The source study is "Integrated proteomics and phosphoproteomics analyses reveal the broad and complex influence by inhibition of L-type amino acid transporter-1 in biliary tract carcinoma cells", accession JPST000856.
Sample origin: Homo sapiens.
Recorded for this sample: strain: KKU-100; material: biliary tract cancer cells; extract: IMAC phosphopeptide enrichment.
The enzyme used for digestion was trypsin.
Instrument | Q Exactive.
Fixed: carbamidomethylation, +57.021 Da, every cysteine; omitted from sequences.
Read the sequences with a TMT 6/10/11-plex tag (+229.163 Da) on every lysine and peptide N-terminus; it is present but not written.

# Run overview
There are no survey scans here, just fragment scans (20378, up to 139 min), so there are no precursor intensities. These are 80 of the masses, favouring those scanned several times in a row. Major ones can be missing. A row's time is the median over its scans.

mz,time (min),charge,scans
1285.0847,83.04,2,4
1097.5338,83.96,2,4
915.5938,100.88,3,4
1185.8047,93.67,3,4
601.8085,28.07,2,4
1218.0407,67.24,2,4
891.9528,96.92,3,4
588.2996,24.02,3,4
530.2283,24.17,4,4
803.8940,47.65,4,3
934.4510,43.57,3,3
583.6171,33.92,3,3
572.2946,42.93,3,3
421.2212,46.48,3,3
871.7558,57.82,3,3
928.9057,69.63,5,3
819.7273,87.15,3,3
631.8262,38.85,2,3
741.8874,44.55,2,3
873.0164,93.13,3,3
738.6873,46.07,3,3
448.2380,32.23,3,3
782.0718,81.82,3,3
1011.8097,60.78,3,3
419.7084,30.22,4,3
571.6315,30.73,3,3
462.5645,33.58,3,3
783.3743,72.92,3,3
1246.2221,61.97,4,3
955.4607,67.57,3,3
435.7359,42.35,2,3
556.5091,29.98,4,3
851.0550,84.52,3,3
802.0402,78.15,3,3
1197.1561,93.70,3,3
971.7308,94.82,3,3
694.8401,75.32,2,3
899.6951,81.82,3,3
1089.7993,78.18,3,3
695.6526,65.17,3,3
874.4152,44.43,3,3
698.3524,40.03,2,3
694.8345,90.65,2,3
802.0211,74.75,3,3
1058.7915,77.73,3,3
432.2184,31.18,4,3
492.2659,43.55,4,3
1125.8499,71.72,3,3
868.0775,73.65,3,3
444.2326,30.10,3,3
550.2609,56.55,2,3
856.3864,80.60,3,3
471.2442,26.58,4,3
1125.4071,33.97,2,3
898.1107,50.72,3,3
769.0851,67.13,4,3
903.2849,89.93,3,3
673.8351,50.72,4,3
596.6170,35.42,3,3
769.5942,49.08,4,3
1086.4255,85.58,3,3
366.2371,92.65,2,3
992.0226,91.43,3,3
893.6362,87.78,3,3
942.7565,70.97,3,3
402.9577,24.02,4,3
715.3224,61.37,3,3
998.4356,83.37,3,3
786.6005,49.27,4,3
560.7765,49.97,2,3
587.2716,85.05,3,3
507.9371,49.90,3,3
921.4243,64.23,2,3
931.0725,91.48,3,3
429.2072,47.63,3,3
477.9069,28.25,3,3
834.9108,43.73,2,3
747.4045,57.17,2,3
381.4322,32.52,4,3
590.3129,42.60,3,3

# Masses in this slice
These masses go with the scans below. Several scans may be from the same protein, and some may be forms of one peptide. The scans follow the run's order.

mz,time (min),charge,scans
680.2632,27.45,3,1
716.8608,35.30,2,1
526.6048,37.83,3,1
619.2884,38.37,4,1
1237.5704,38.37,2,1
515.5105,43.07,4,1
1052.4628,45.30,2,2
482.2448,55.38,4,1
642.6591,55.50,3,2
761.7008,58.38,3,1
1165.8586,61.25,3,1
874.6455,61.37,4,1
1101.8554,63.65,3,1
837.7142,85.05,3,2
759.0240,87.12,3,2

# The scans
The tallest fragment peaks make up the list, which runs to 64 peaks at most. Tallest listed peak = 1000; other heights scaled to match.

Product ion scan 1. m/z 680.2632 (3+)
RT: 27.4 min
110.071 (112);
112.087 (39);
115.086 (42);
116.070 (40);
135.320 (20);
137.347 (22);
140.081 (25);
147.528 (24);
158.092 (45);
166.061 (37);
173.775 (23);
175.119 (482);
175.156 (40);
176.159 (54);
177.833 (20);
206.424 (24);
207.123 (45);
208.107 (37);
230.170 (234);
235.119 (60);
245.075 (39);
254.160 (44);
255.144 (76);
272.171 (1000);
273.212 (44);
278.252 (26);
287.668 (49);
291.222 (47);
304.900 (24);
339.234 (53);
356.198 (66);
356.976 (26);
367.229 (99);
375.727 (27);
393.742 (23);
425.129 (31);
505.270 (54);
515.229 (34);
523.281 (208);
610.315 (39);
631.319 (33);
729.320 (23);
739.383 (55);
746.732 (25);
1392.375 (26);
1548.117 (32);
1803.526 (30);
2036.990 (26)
Fragment ions:
- 110.071: Imm-H
- 112.087: Imm-R-NH3
- 158.092: y1-NH3
- 175.119: y1
- 207.123: int PH-CO
- 230.170: cleaved tag
- 235.119: int PH
- 245.075: int ED
- 254.160: y2-H2O
- 255.144: y2-NH3
- 272.171: y2
- 339.234: a1
- 367.229: b1
- 523.281: b3-H3PO4
Candidate peptides: {"HSS[+79.9663]PHQS[+79.9663]EDEEDPR": 0.70, "HS[+79.9663]SPHQS[+79.9663]EDEEDPR": 0.15}
Source protein: Glycogen [starch] synthase, muscle (GYS1, P13807)

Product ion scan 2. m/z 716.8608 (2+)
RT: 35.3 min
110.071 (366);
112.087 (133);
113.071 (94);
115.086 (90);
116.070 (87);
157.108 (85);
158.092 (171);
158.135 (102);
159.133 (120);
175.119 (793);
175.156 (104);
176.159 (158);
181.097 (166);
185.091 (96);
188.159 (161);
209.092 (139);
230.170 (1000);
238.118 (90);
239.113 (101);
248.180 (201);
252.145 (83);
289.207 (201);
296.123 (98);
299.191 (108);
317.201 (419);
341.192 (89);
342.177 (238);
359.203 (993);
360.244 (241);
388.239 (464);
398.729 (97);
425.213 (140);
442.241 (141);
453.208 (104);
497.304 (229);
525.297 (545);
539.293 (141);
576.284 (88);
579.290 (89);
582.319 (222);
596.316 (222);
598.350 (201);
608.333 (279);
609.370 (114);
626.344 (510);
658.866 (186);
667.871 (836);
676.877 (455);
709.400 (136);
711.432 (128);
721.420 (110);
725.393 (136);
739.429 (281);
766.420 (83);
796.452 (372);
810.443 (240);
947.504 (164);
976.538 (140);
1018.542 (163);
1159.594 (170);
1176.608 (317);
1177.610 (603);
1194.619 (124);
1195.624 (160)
Fragment ions:
- 110.071: Imm-H
- 112.087: Imm-R-NH3
- 157.108: y1-H2O
- 158.092: y1-NH3
- 175.119: y1
- 185.091: int PS
- 230.170: cleaved tag
- 239.113: int HT
- 289.207: a1
- 317.201: b1
- 341.192: y3-H2O
- 342.177: y3-NH3
- 359.203: y3
- 360.244: a2
- 388.239: b2
- 398.729: b6^2
- 442.241: y4-H3PO4
- 497.304: a3
- 525.297: b3
- 539.293: y5-H3PO4
- 596.316: y6-H3PO4
- 598.350: a4
- 608.333: b4-H2O
- 626.344: b4
- 667.871: prec-H3PO4^2
- 709.400: y7-H3PO4
- 711.432: a5
- 721.420: b5-H2O
- 739.429: b5
- 796.452: b6
- 810.443: y8-H3PO4
- 947.504: y9-H3PO4
- 976.538: b8-H3PO4
- 1018.542: y10-H3PO4
Candidate peptides: {"SAHTLGPT[+79.9663]PSR": 0.99}
Source protein: Treacle protein (TCOF1, Q13428)

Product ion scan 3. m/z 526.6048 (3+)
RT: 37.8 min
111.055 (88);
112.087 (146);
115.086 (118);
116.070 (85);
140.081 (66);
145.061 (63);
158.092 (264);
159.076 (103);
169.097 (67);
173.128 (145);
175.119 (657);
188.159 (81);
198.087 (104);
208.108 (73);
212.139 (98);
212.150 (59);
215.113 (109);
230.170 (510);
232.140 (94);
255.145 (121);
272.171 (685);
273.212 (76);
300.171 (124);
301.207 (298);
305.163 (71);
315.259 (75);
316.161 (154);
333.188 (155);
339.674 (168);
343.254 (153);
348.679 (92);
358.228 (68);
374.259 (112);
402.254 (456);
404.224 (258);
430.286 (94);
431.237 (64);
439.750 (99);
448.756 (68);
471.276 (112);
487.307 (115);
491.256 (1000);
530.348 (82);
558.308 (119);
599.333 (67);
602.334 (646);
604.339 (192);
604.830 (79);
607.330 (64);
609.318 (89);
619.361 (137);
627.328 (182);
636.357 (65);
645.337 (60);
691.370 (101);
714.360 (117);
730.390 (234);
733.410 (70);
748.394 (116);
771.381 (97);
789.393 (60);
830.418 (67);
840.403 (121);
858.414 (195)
Fragment ions:
- 112.087: Imm-R-NH3
- 158.092: y1-NH3
- 175.119: y1
- 230.170: cleaved tag
- 255.145: y2-NH3
- 272.171: y2
- 315.259: a1
- 343.254: b1
- 430.286: b2
- 439.750: y8-H3PO4^2
- 487.307: b3
- 602.334: b4
- 604.830: b10-H3PO4^2
- 730.390: b5
Candidate peptides: {"LSGDQPAART[+79.9663]PR": 0.99}
Source protein: Treacle protein (TCOF1, Q13428)

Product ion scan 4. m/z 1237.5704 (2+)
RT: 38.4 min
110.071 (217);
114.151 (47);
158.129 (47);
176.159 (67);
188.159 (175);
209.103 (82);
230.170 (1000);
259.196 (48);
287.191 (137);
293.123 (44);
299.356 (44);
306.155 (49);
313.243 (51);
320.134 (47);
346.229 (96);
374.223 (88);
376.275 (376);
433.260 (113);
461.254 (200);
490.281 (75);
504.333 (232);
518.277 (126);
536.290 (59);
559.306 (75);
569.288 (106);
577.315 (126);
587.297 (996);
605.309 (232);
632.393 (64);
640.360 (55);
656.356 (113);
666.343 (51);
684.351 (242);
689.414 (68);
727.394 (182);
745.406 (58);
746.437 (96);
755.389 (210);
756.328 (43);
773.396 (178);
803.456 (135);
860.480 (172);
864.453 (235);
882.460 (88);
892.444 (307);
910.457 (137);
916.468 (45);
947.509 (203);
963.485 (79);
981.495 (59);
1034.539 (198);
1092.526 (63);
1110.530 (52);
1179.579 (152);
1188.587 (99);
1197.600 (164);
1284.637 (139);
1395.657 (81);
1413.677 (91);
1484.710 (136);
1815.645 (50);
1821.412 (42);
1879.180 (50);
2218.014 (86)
Fragment ions:
- 110.071: Imm-H
- 209.103: int AH
- 230.170: cleaved tag
- 259.196: a1
- 287.191: b1
- 306.155: int PAH
- 346.229: a2
- 374.223: b2
- 376.275: y1
- 433.260: a3
- 461.254: b3
- 490.281: a4
- 504.333: y2
- 518.277: b4
- 577.315: a5
- 587.297: b5-H2O
- 605.309: b5
- 632.393: y3
- 684.351: b6-H2O
- 689.414: y4
- 745.406: a7
- 746.437: y5
- 755.389: b7-H2O
- 773.396: b7
- 803.456: y6
- 860.480: y7
- 882.460: a8
- 892.444: b8-H2O
- 910.457: b8
- 947.509: y8
- 963.485: b9-H2O
- 981.495: b9
- 1034.539: y9
- 1092.526: b10-H2O
- 1110.530: b10
- 1188.587: prec-H3PO4^2
- 1197.600: y10
- 1395.657: y12-H3PO4
Candidate peptides: {"GSSGSPAHAES[+79.9663]YSSGGGGQQK": 0.75, "GSSGS[+79.9663]PAHAESYSSGGGGQQK": 0.20}
Source protein: Fos-related antigen 2 (FOSL2, P15408)

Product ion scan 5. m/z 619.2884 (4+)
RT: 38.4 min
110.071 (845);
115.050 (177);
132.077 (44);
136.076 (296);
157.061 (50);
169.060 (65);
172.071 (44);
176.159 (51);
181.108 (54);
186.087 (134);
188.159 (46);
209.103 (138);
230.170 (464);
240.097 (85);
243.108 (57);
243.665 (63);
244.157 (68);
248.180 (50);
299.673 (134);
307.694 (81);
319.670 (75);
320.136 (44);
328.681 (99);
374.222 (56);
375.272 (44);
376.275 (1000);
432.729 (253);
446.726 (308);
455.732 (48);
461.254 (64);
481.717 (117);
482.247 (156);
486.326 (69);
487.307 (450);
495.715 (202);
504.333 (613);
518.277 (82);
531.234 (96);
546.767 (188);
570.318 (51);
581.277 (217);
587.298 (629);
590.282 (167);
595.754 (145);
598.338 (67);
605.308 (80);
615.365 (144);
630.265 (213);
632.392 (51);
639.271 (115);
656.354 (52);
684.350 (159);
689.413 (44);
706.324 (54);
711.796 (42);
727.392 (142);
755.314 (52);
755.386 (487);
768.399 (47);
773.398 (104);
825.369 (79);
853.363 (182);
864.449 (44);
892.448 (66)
Fragment ions:
- 110.071: Imm-H
- 115.050: int GG
- 136.076: Imm-Y
- 172.071: int GGG
- 181.108: int AH-CO
- 186.087: int GQ
- 209.103: int AH
- 230.170: cleaved tag
- 243.108: int GGQ
- 244.157: y2-NH3^2
- 374.222: b2
- 376.275: y1
- 446.726: b8-H3PO4^2
- 461.254: b3
- 482.247: b9-H3PO4^2
- 486.326: y2-H2O
- 487.307: y2-NH3
- 495.715: b8^2
- 504.333: y2
- 518.277: b4
- 531.234: b9^2
- 546.767: b10-H3PO4^2
- 587.298: b5-H3PO4
- 590.282: b11-H3PO4^2
- 595.754: b10^2
- 615.365: y3-NH3
- 630.265: b11-H2O^2
- 632.392: y3
- 639.271: b11^2
- 684.350: b6-H3PO4
- 689.413: y4
- 711.796: b12-H2O^2
- 755.314: b13-H2O^2
- 755.386: b7-H3PO4
- 825.369: a7
- 853.363: b7
- 892.448: b8-H3PO4
Candidate peptides: {"GSSGS[+79.9663]PAHAESYSSGGGGQQK": 0.99}
Source protein: Fos-related antigen 2 (FOSL2, P15408)

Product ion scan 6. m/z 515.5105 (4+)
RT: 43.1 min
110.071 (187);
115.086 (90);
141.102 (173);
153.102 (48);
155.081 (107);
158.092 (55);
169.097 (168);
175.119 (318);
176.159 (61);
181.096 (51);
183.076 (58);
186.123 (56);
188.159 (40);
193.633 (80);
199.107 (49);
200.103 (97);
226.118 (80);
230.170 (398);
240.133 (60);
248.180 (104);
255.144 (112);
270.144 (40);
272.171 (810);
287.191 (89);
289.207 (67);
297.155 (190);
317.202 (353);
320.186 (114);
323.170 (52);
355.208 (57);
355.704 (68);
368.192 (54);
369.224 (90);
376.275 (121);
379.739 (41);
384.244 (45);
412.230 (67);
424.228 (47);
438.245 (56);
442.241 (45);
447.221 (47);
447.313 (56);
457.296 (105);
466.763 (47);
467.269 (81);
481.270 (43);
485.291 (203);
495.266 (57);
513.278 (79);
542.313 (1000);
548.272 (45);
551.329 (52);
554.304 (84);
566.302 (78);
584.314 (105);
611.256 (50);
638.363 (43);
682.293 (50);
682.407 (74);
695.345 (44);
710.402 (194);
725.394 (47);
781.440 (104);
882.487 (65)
Fragment ions:
- 141.102: int PA-CO
- 155.081: int GP
- 158.092: y1-NH3
- 169.097: int PA
- 175.119: y1
- 181.096: int TP-H2O
- 199.107: int TP
- 200.103: int AQ
- 226.118: int PAG
- 230.170: cleaved tag
- 240.133: int PAA
- 255.144: y2-NH3
- 270.144: int ATP
- 272.171: y2
- 289.207: a1
- 297.155: int PAQ
- 317.202: b1
- 323.170: int PAGP
- 355.208: y3-H3PO4
- 368.192: int PAQA
- 442.241: y4-H3PO4
- 457.296: a3
- 485.291: b3
- 513.278: y5-H3PO4
- 542.313: b4
- 584.314: y6-H3PO4
- 611.256: y5
- 682.293: y6
- 682.407: a6
- 710.402: b6
- 781.440: b7
- 882.487: b8
Candidate peptides: {"SPAGPAATPAQAQAAST[+79.9663]PR": 0.95}
Source protein: Treacle protein (TCOF1, Q13428)

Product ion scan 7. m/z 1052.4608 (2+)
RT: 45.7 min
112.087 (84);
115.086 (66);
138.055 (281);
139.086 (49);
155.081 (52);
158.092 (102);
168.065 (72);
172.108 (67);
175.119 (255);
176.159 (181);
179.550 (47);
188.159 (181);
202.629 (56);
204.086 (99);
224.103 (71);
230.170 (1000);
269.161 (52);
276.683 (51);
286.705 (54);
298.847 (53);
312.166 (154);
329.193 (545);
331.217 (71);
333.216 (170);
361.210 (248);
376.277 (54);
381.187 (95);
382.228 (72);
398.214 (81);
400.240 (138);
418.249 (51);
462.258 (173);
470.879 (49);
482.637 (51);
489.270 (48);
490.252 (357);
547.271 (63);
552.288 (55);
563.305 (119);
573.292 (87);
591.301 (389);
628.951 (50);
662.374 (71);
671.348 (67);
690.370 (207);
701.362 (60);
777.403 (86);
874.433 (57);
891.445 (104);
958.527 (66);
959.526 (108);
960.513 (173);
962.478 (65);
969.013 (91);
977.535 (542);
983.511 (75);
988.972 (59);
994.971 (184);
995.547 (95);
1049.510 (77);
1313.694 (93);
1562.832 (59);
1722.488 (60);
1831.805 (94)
Fragment ions:
- 112.087: Imm-R-NH3
- 158.092: y1-NH3
- 175.119: y1
- 230.170: cleaved tag
- 312.166: y3-NH3
- 329.193: y3
- 333.216: a1
- 361.210: b1
- 398.214: y4-H3PO4
- 462.258: a2
- 490.252: b2
- 563.305: a3
- 573.292: b3-H2O
- 591.301: b3
- 662.374: a4
- 690.370: b4
- 777.403: b5
- 891.445: b6
- 962.478: b7
- 1049.510: b8
Candidate peptides: {"METVSNASSSSNPSS[+79.9663]PGR": 0.90}
Source protein: Sister chromatid cohesion protein PDS5 homolog B (PDS5B, Q9NTI5)

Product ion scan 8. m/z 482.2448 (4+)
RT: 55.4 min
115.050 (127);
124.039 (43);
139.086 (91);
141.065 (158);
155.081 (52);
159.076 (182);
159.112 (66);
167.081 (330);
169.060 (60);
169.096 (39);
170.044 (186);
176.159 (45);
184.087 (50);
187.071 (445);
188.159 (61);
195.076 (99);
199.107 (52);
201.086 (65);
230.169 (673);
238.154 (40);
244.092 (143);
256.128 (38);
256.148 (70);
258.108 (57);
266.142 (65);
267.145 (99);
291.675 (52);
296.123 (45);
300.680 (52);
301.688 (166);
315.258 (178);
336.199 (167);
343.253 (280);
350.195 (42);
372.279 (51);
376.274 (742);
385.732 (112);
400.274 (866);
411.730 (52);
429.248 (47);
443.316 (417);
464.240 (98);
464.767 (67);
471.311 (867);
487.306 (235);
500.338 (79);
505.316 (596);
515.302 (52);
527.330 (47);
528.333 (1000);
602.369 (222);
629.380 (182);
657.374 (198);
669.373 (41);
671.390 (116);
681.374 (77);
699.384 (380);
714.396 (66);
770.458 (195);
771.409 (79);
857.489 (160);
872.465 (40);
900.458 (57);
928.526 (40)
Fragment ions:
- 115.050: int GG
- 141.065: int AS-H2O
- 159.076: int AS
- 169.060: int GE-H2O
- 187.071: int GE
- 201.086: int EA
- 230.169: cleaved tag
- 244.092: int GEG
- 258.108: int AGE
- 301.688: y3^2
- 315.258: a1
- 336.199: y4-H3PO4^2
- 343.253: b1
- 372.279: a2
- 376.274: y1
- 385.732: y5-H3PO4^2
- 400.274: b2
- 429.248: y6-H3PO4^2
- 443.316: a3
- 464.767: y7-H3PO4^2
- 471.311: b3
- 487.306: y2-H2O
- 500.338: a4
- 505.316: y2
- 528.333: b4
- 602.369: y3
- 629.380: a5
- 657.374: b5
- 671.390: y4-H3PO4
- 714.396: b6
- 770.458: y5-H3PO4
- 857.489: y6-H3PO4
- 872.465: a8
- 900.458: b8
- 928.526: y7-H3PO4
Candidate peptides: {"LGAGEGGEASVS[+79.9663]PEK": 0.99}
Source protein: Treacle protein (TCOF1, Q13428)

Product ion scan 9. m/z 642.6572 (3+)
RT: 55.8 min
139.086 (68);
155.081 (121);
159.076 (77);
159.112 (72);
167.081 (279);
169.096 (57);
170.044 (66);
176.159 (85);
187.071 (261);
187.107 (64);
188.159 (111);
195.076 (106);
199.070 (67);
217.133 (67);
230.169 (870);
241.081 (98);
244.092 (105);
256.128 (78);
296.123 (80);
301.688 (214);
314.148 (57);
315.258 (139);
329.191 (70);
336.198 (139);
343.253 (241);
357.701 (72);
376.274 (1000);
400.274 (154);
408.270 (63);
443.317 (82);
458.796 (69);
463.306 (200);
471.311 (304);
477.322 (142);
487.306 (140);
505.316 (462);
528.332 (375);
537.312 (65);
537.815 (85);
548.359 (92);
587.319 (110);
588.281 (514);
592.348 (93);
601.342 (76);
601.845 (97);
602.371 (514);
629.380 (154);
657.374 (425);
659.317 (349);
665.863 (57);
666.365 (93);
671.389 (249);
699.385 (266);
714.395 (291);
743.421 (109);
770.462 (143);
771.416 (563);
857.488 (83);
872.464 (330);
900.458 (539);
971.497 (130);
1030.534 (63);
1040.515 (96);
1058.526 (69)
Same neutral mass as scan 8, at another charge and at about the same time. The peaks in common include scan 8's b4, b5, b6, b8, y1, y2, y3 and y3^2.
Fragment ions:
- 159.076: int AS
- 159.112: int SV-CO
- 169.096: int SV-H2O
- 187.071: int GE
- 187.107: int SV
- 230.169: cleaved tag
- 244.092: int GEG
- 301.688: y3^2
- 315.258: a1
- 336.198: y4-H3PO4^2
- 343.253: b1
- 376.274: y1
- 400.274: b2
- 443.317: a3
- 471.311: b3
- 487.306: y2-H2O
- 505.316: y2
- 528.332: b4
- 602.371: y3
- 629.380: a5
- 657.374: b5
- 671.389: y4-H3PO4
- 714.395: b6
- 743.421: a7
- 770.462: y5-H3PO4
- 771.416: b7
- 857.488: y6-H3PO4
- 872.464: a8
- 900.458: b8
- 971.497: b9
- 1030.534: a10
- 1040.515: b10-H2O
- 1058.526: b10
Candidate peptides: {"LGAGEGGEASVS[+79.9663]PEK": 0.99}
Source protein: Treacle protein (TCOF1, Q13428)

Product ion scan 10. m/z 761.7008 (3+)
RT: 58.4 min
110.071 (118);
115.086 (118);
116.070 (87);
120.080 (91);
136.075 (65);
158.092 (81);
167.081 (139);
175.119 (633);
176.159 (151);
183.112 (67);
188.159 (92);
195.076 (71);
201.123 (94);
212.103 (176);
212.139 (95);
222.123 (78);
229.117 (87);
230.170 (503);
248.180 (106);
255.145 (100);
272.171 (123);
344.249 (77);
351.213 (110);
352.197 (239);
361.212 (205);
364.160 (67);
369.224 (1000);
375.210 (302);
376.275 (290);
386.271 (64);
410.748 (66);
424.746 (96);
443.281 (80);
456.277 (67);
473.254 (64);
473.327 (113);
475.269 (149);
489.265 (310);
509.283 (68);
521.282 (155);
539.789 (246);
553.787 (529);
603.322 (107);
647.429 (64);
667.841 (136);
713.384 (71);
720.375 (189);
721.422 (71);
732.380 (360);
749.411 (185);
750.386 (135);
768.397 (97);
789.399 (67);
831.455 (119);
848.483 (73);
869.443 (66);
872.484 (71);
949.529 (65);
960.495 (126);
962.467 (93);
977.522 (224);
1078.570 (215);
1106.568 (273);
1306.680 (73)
Fragment ions:
- 120.080: Imm-F
- 158.092: y1-NH3
- 175.119: y1
- 201.123: int EV-CO
- 212.103: int PN
- 229.117: int EV
- 230.170: cleaved tag
- 255.145: y2-NH3
- 272.171: y2
- 351.213: y3-H2O
- 352.197: y3-NH3
- 369.224: y3
- 375.210: b4^2
- 386.271: b1
- 424.746: b5^2
- 456.277: b2-NH3
- 489.265: b6^2
- 553.787: b7^2
- 603.322: b8^2
- 667.841: b9^2
- 721.422: a4
- 732.380: b4-NH3
- 749.411: b4
- 750.386: y7-H3PO4
- 831.455: b5-NH3
- 848.483: b5
- 949.529: a6
- 960.495: b6-NH3
- 977.522: b6
- 1078.570: a7
- 1106.568: b7
Candidate peptides: {"RSFEVEEVETPNST[+79.9663]PPR": 0.45, "RSFEVEEVET[+79.9663]PNSTPPR": 0.45, "RSFEVEEVETPNS[+79.9663]TPPR": 0.10}
Source protein: Septin-9 (SEPTIN9, Q9UHD8)

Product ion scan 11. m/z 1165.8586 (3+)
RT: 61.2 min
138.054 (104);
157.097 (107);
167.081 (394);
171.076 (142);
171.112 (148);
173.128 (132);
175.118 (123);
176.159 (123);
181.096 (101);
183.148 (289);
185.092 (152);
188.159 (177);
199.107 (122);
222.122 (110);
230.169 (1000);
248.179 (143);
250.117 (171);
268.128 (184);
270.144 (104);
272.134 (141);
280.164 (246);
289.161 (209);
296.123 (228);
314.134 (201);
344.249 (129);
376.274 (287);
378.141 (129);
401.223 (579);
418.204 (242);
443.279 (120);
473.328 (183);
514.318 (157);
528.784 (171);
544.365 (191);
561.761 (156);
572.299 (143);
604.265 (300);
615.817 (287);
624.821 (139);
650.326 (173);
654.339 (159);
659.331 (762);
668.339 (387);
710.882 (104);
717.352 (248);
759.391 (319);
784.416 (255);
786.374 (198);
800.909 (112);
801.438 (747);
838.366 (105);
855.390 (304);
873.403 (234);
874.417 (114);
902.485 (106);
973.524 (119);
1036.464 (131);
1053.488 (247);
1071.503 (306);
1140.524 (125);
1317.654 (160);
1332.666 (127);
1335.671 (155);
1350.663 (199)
Fragment ions:
- 230.169: cleaved tag
- 272.134: y2-NH3
- 289.161: y2
- 296.123: int PSE-H2O
- 314.134: int PSE
- 401.223: b5^2
- 418.204: y3
- 528.784: b8-H3PO4^2
- 572.299: b9-H3PO4^2
- 604.265: y5
- 615.817: b10-H3PO4^2
- 659.331: b11-H3PO4^2
- 717.352: y6
- 759.391: b13-H3PO4^2
- 784.416: b5-NH3
- 786.374: y7-H3PO4
- 801.438: b5
- 873.403: y8-H3PO4
- 902.485: b6
- 973.524: b7
- 1071.503: y10-H3PO4
- 1317.654: b11-H3PO4
Candidate peptides: {"RNSVDTAT[+79.9663]SSSLSTPSEPLSPTSS[+79.9663]LGEERN": 0.30, "RNSVDTATSSSLS[+79.9663]TPSEPLSPTSS[+79.9663]LGEERN": 0.20, "RNSVDTATSSSLSTPSEPLS[+79.9663]PTSS[+79.9663]LGEERN": 0.15, "RNSVDTATSSS[+79.9663]LSTPSEPLSPTSS[+79.9663]LGEERN": 0.05}
Source protein: Glycogen [starch] synthase, muscle (GYS1, P13807), if the peptide is right

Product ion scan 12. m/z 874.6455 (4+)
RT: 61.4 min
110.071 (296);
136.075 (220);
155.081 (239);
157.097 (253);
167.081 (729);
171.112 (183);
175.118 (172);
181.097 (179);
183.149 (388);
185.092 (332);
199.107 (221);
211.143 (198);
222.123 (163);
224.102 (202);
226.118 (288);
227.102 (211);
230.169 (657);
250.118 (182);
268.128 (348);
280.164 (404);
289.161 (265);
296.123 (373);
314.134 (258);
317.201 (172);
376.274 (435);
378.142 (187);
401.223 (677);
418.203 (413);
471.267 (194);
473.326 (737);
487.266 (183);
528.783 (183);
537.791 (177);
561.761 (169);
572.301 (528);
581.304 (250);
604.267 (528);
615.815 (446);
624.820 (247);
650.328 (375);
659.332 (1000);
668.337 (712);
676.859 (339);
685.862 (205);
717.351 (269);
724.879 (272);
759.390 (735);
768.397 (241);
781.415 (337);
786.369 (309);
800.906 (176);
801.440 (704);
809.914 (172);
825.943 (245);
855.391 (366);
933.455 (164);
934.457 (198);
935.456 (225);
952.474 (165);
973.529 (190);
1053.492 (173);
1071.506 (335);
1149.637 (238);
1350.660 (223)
Fragment ions:
- 157.097: int PS-CO
- 167.081: int PS-H2O
- 171.112: int LG
- 181.097: int PT-H2O
- 183.149: int PL-CO
- 185.092: int PS
- 199.107: int PT
- 211.143: int PL
- 227.102: int EP
- 230.169: cleaved tag
- 289.161: y2
- 296.123: int PSE-H2O
- 314.134: int PSE
- 401.223: b5^2
- 418.203: y3
- 487.266: b7^2
- 528.783: b8-H2O^2
- 537.791: b8^2
- 572.301: b9-H2O^2
- 581.304: b9^2
- 604.267: y5
- 615.815: b10-H2O^2
- 624.820: b10^2
- 659.332: b11-H2O^2
- 668.337: b11^2
- 717.351: y6
- 724.879: b12^2
- 759.390: b13-H2O^2
- 768.397: b13^2
- 786.369: y7-H3PO4
- 801.440: b5
- 809.914: b14-H3PO4^2
- 973.529: b7
- 1071.506: y10-H3PO4
Candidate peptides: {"RNSVDTATSSSLST[+79.9663]PSEPLSPTSS[+79.9663]LGEERN": 0.35, "RNSVDTATSSSLS[+79.9663]TPSEPLSPTSS[+79.9663]LGEERN": 0.15, "RNSVDTATSSSLSTPSEPLS[+79.9663]PTSS[+79.9663]LGEERN": 0.15}
Source protein: Glycogen [starch] synthase, muscle (GYS1, P13807), if the peptide is right

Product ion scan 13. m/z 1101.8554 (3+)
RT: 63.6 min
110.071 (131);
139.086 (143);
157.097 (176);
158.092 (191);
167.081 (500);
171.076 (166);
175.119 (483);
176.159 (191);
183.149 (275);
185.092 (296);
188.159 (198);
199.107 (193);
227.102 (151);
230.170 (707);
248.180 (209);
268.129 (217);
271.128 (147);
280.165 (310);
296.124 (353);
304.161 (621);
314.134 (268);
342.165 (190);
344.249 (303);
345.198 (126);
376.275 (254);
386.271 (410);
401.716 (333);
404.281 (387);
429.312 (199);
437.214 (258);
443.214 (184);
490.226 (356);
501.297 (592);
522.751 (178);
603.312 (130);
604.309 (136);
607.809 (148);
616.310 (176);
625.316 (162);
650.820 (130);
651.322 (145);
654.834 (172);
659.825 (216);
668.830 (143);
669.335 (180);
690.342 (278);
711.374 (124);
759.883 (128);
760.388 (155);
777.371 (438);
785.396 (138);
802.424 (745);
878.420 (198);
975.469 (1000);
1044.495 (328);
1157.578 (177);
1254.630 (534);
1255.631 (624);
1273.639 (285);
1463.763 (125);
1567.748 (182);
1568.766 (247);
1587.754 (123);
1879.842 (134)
Fragment ions:
- 157.097: int PS-CO
- 158.092: y1-NH3
- 167.081: int PS-H2O
- 175.119: y1
- 185.092: int PS
- 199.107: int TP
- 227.102: int EP
- 230.170: cleaved tag
- 296.124: int PSE-H2O
- 304.161: y2
- 314.134: int PSE
- 386.271: b1
- 401.716: b5^2
- 490.226: y4
- 501.297: b2
- 522.751: y10-H3PO4^2
- 603.312: y5
- 616.310: b10-H2O^2
- 625.316: b10^2
- 659.825: b11-H2O^2
- 668.830: b11^2
- 669.335: b11^2 M+1
- 690.342: y6
- 759.883: b13-H2O^2
- 760.388: b13-H2O^2 M+1
- 777.371: y7
- 785.396: b5-NH3
- 802.424: b5
- 878.420: y8
- 975.469: y9
- 1044.495: y10-H3PO4
- 1157.578: y11-H3PO4
- 1254.630: y12-H3PO4
- 1255.631: y12-H3PO4 M+1
- 1567.748: y15-H3PO4
Candidate peptides: {"RN[+0.9840]SVDTATSSSLSTPSEPLS[+79.9663]PTSSLGEER at M+1": 0.90}
Source protein: Glycogen [starch] synthase, muscle (GYS1, P13807)

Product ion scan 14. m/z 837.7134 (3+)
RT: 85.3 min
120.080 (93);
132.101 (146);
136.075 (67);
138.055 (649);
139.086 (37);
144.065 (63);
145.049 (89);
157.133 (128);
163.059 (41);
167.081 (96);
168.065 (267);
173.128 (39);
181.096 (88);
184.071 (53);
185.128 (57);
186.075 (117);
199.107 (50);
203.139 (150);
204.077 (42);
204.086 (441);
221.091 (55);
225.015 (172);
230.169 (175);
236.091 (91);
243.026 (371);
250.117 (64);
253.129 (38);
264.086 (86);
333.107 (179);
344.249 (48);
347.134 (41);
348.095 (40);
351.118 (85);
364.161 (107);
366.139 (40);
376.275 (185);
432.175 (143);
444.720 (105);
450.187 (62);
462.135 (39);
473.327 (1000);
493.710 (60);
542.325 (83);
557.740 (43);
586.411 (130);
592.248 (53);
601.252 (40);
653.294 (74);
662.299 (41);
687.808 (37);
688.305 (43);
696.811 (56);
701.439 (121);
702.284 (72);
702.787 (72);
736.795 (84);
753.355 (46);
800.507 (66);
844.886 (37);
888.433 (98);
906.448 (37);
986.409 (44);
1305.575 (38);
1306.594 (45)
Fragment ions:
- 132.101: y1
- 185.128: y2-H2O
- 203.139: y2
- 230.169: cleaved tag
- 444.720: b7-H3PO4^2
- 493.710: b7^2
- 542.325: b3-H2O
- 557.740: b8^2
- 592.248: b9-H2O^2
- 601.252: b9^2
- 653.294: b11-H3PO4^2
- 696.811: b12-H3PO4^2
- 702.284: b11^2
- 702.787: b11^2 M+1
- 736.795: b12-H2O^2
- 753.355: b13-H3PO4^2
- 888.433: b7-H3PO4
- 986.409: b7
- 1305.575: b11-H3PO4
Candidate peptides: {"RSSSS[+79.9663]GDQSSDSLNS[+79.9663]PTLLAL": 0.25, "RSS[+79.9663]SSGDQSSDSLNS[+79.9663]PTLLAL": 0.15, "RSSS[+79.9663]SGDQSSDSLNS[+79.9663]PTLLAL": 0.15, "RS[+79.9663]SSSGDQSSDSLNS[+79.9663]PTLLAL": 0.15}
Source protein: Fos-related antigen 2 (FOSL2, P15408), if the peptide is right

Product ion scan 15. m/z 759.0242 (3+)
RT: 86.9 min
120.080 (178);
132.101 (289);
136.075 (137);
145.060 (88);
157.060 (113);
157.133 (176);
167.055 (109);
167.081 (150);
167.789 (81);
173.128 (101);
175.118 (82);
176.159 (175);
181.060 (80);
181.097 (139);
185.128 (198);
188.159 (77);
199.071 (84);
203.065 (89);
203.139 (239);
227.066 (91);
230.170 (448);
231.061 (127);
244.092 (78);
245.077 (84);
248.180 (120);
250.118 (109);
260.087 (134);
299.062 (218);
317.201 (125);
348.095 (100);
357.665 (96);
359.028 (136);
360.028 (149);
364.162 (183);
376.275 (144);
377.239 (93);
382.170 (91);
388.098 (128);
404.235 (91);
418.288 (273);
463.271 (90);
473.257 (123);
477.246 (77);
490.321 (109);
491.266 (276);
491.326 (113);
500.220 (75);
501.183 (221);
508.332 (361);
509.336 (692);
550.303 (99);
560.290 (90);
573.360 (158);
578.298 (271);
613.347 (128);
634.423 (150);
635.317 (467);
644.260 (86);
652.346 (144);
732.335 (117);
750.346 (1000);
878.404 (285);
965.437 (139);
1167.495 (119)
Fragment ions:
- 132.101: y1
- 185.128: y2-H2O
- 203.139: y2
- 230.170: cleaved tag
- 260.087: int SGD
- 317.201: b1
- 404.235: b2
- 463.271: a3
- 473.257: b3-H2O
- 491.266: b3
- 550.303: a4
- 560.290: b4-H2O
- 578.298: b4
- 635.317: b5
- 732.335: b6-H2O
- 750.346: b6
- 878.404: b7
- 965.437: b8
- 1167.495: b10
Candidate peptides: {"SSSSGDQSSDSLNS[+79.9663]PTLLAL": 0.80, "SSSSGDQSSDSLNSPT[+79.9663]LLAL": 0.15}
Source protein: Fos-related antigen 2 (FOSL2, P15408)

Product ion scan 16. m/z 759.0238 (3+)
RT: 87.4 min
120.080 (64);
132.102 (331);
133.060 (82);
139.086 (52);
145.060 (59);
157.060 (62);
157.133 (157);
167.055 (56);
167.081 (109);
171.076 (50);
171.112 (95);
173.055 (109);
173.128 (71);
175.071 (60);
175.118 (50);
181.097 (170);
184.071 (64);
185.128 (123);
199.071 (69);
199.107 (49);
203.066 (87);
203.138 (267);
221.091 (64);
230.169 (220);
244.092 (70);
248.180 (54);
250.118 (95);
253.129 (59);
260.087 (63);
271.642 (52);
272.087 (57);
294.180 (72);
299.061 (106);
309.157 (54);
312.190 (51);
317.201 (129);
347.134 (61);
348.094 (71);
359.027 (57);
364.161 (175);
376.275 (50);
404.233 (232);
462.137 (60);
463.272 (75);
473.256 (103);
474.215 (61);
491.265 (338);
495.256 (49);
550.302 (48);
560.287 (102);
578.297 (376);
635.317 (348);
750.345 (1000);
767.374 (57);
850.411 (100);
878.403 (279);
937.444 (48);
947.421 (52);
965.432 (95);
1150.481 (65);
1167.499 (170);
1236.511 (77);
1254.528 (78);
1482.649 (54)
Fragment ions:
- 132.102: y1
- 145.060: int SG
- 157.060: int SS-H2O
- 171.112: int PT-CO
- 173.055: int GD
- 175.071: int SS
- 181.097: int PT-H2O
- 185.128: y2-H2O
- 199.107: int PT
- 203.066: int SD
- 203.138: y2
- 230.169: cleaved tag
- 244.092: int DQ
- 260.087: int SGD
- 294.180: int PTL-H2O
- 312.190: int PTL
- 317.201: b1
- 404.233: b2
- 463.272: a3
- 473.256: b3-H2O
- 491.265: b3
- 550.302: a4
- 560.287: b4-H2O
- 578.297: b4
- 635.317: b5
- 750.345: b6
- 850.411: a7
- 878.403: b7
- 937.444: a8
- 947.421: b8-H2O
- 965.432: b8
- 1167.499: b10
- 1236.511: b11-H2O
- 1254.528: b11
Candidate peptides: {"SSSSGDQSSDSLNS[+79.9663]PTLLAL": 0.85, "SSSSGDQSSDSLNSPT[+79.9663]LLAL": 0.15}
Source protein: Fos-related antigen 2 (FOSL2, P15408)

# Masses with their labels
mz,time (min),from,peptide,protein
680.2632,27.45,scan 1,HSS[+79.9663]PHQS[+79.9663]EDEEDPR (site uncertain),GYS1
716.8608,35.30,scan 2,SAHTLGPT[+79.9663]PSR,TCOF1
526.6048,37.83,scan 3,LSGDQPAART[+79.9663]PR,TCOF1
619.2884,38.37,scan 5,GSSGS[+79.9663]PAHAESYSSGGGGQQK,FOSL2
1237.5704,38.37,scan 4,GSSGSPAHAES[+79.9663]YSSGGGGQQK (site uncertain),FOSL2
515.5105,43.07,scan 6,SPAGPAATPAQAQAAST[+79.9663]PR,TCOF1
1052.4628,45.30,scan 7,METVSNASSSSNPSS[+79.9663]PGR,PDS5B
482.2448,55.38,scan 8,LGAGEGGEASVS[+79.9663]PEK,TCOF1
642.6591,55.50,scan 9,LGAGEGGEASVS[+79.9663]PEK,TCOF1
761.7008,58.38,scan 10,RSFEVEEVETPNST[+79.9663]PPR (site uncertain),SEPTIN9
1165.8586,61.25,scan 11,RNSVDTAT[+79.9663]SSSLSTPSEPLSPTSS[+79.9663]LGEERN (only a guess),"GYS1, if the peptide is right"
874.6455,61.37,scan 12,RNSVDTATSSSLST[+79.9663]PSEPLSPTSS[+79.9663]LGEERN (only a guess),"GYS1, if the peptide is right"
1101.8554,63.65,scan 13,RN[+0.9840]SVDTATSSSLSTPSEPLS[+79.9663]PTSSLGEER at M+1,GYS1
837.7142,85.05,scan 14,RSSSS[+79.9663]GDQSSDSLNS[+79.9663]PTLLAL (only a guess),"FOSL2, if the peptide is right"
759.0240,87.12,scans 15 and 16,SSSSGDQSSDSLNS[+79.9663]PTLLAL (site uncertain),FOSL2

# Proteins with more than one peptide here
- Scans 1 and 13: 2 peptides of Glycogen [starch] synthase, muscle (GYS1, P13807). These scans cover residues 651-664 and 708-736 of its 737 residues. Scans 11 and 12 may belong here too.
- Scans 2, 3, 6, 8 and 9: 4 peptides of Treacle protein (TCOF1, Q13428). These scans cover residues 967-985, 1168-1178, 1349-1360 and 1367-1381 of its 1488 residues.
- Scans 4, 5, 15 and 16: 2 peptides of Fos-related antigen 2 (FOSL2, P15408). These scans cover residues 15-35 and 307-326 of its 326 residues. Scan 14 may belong here too.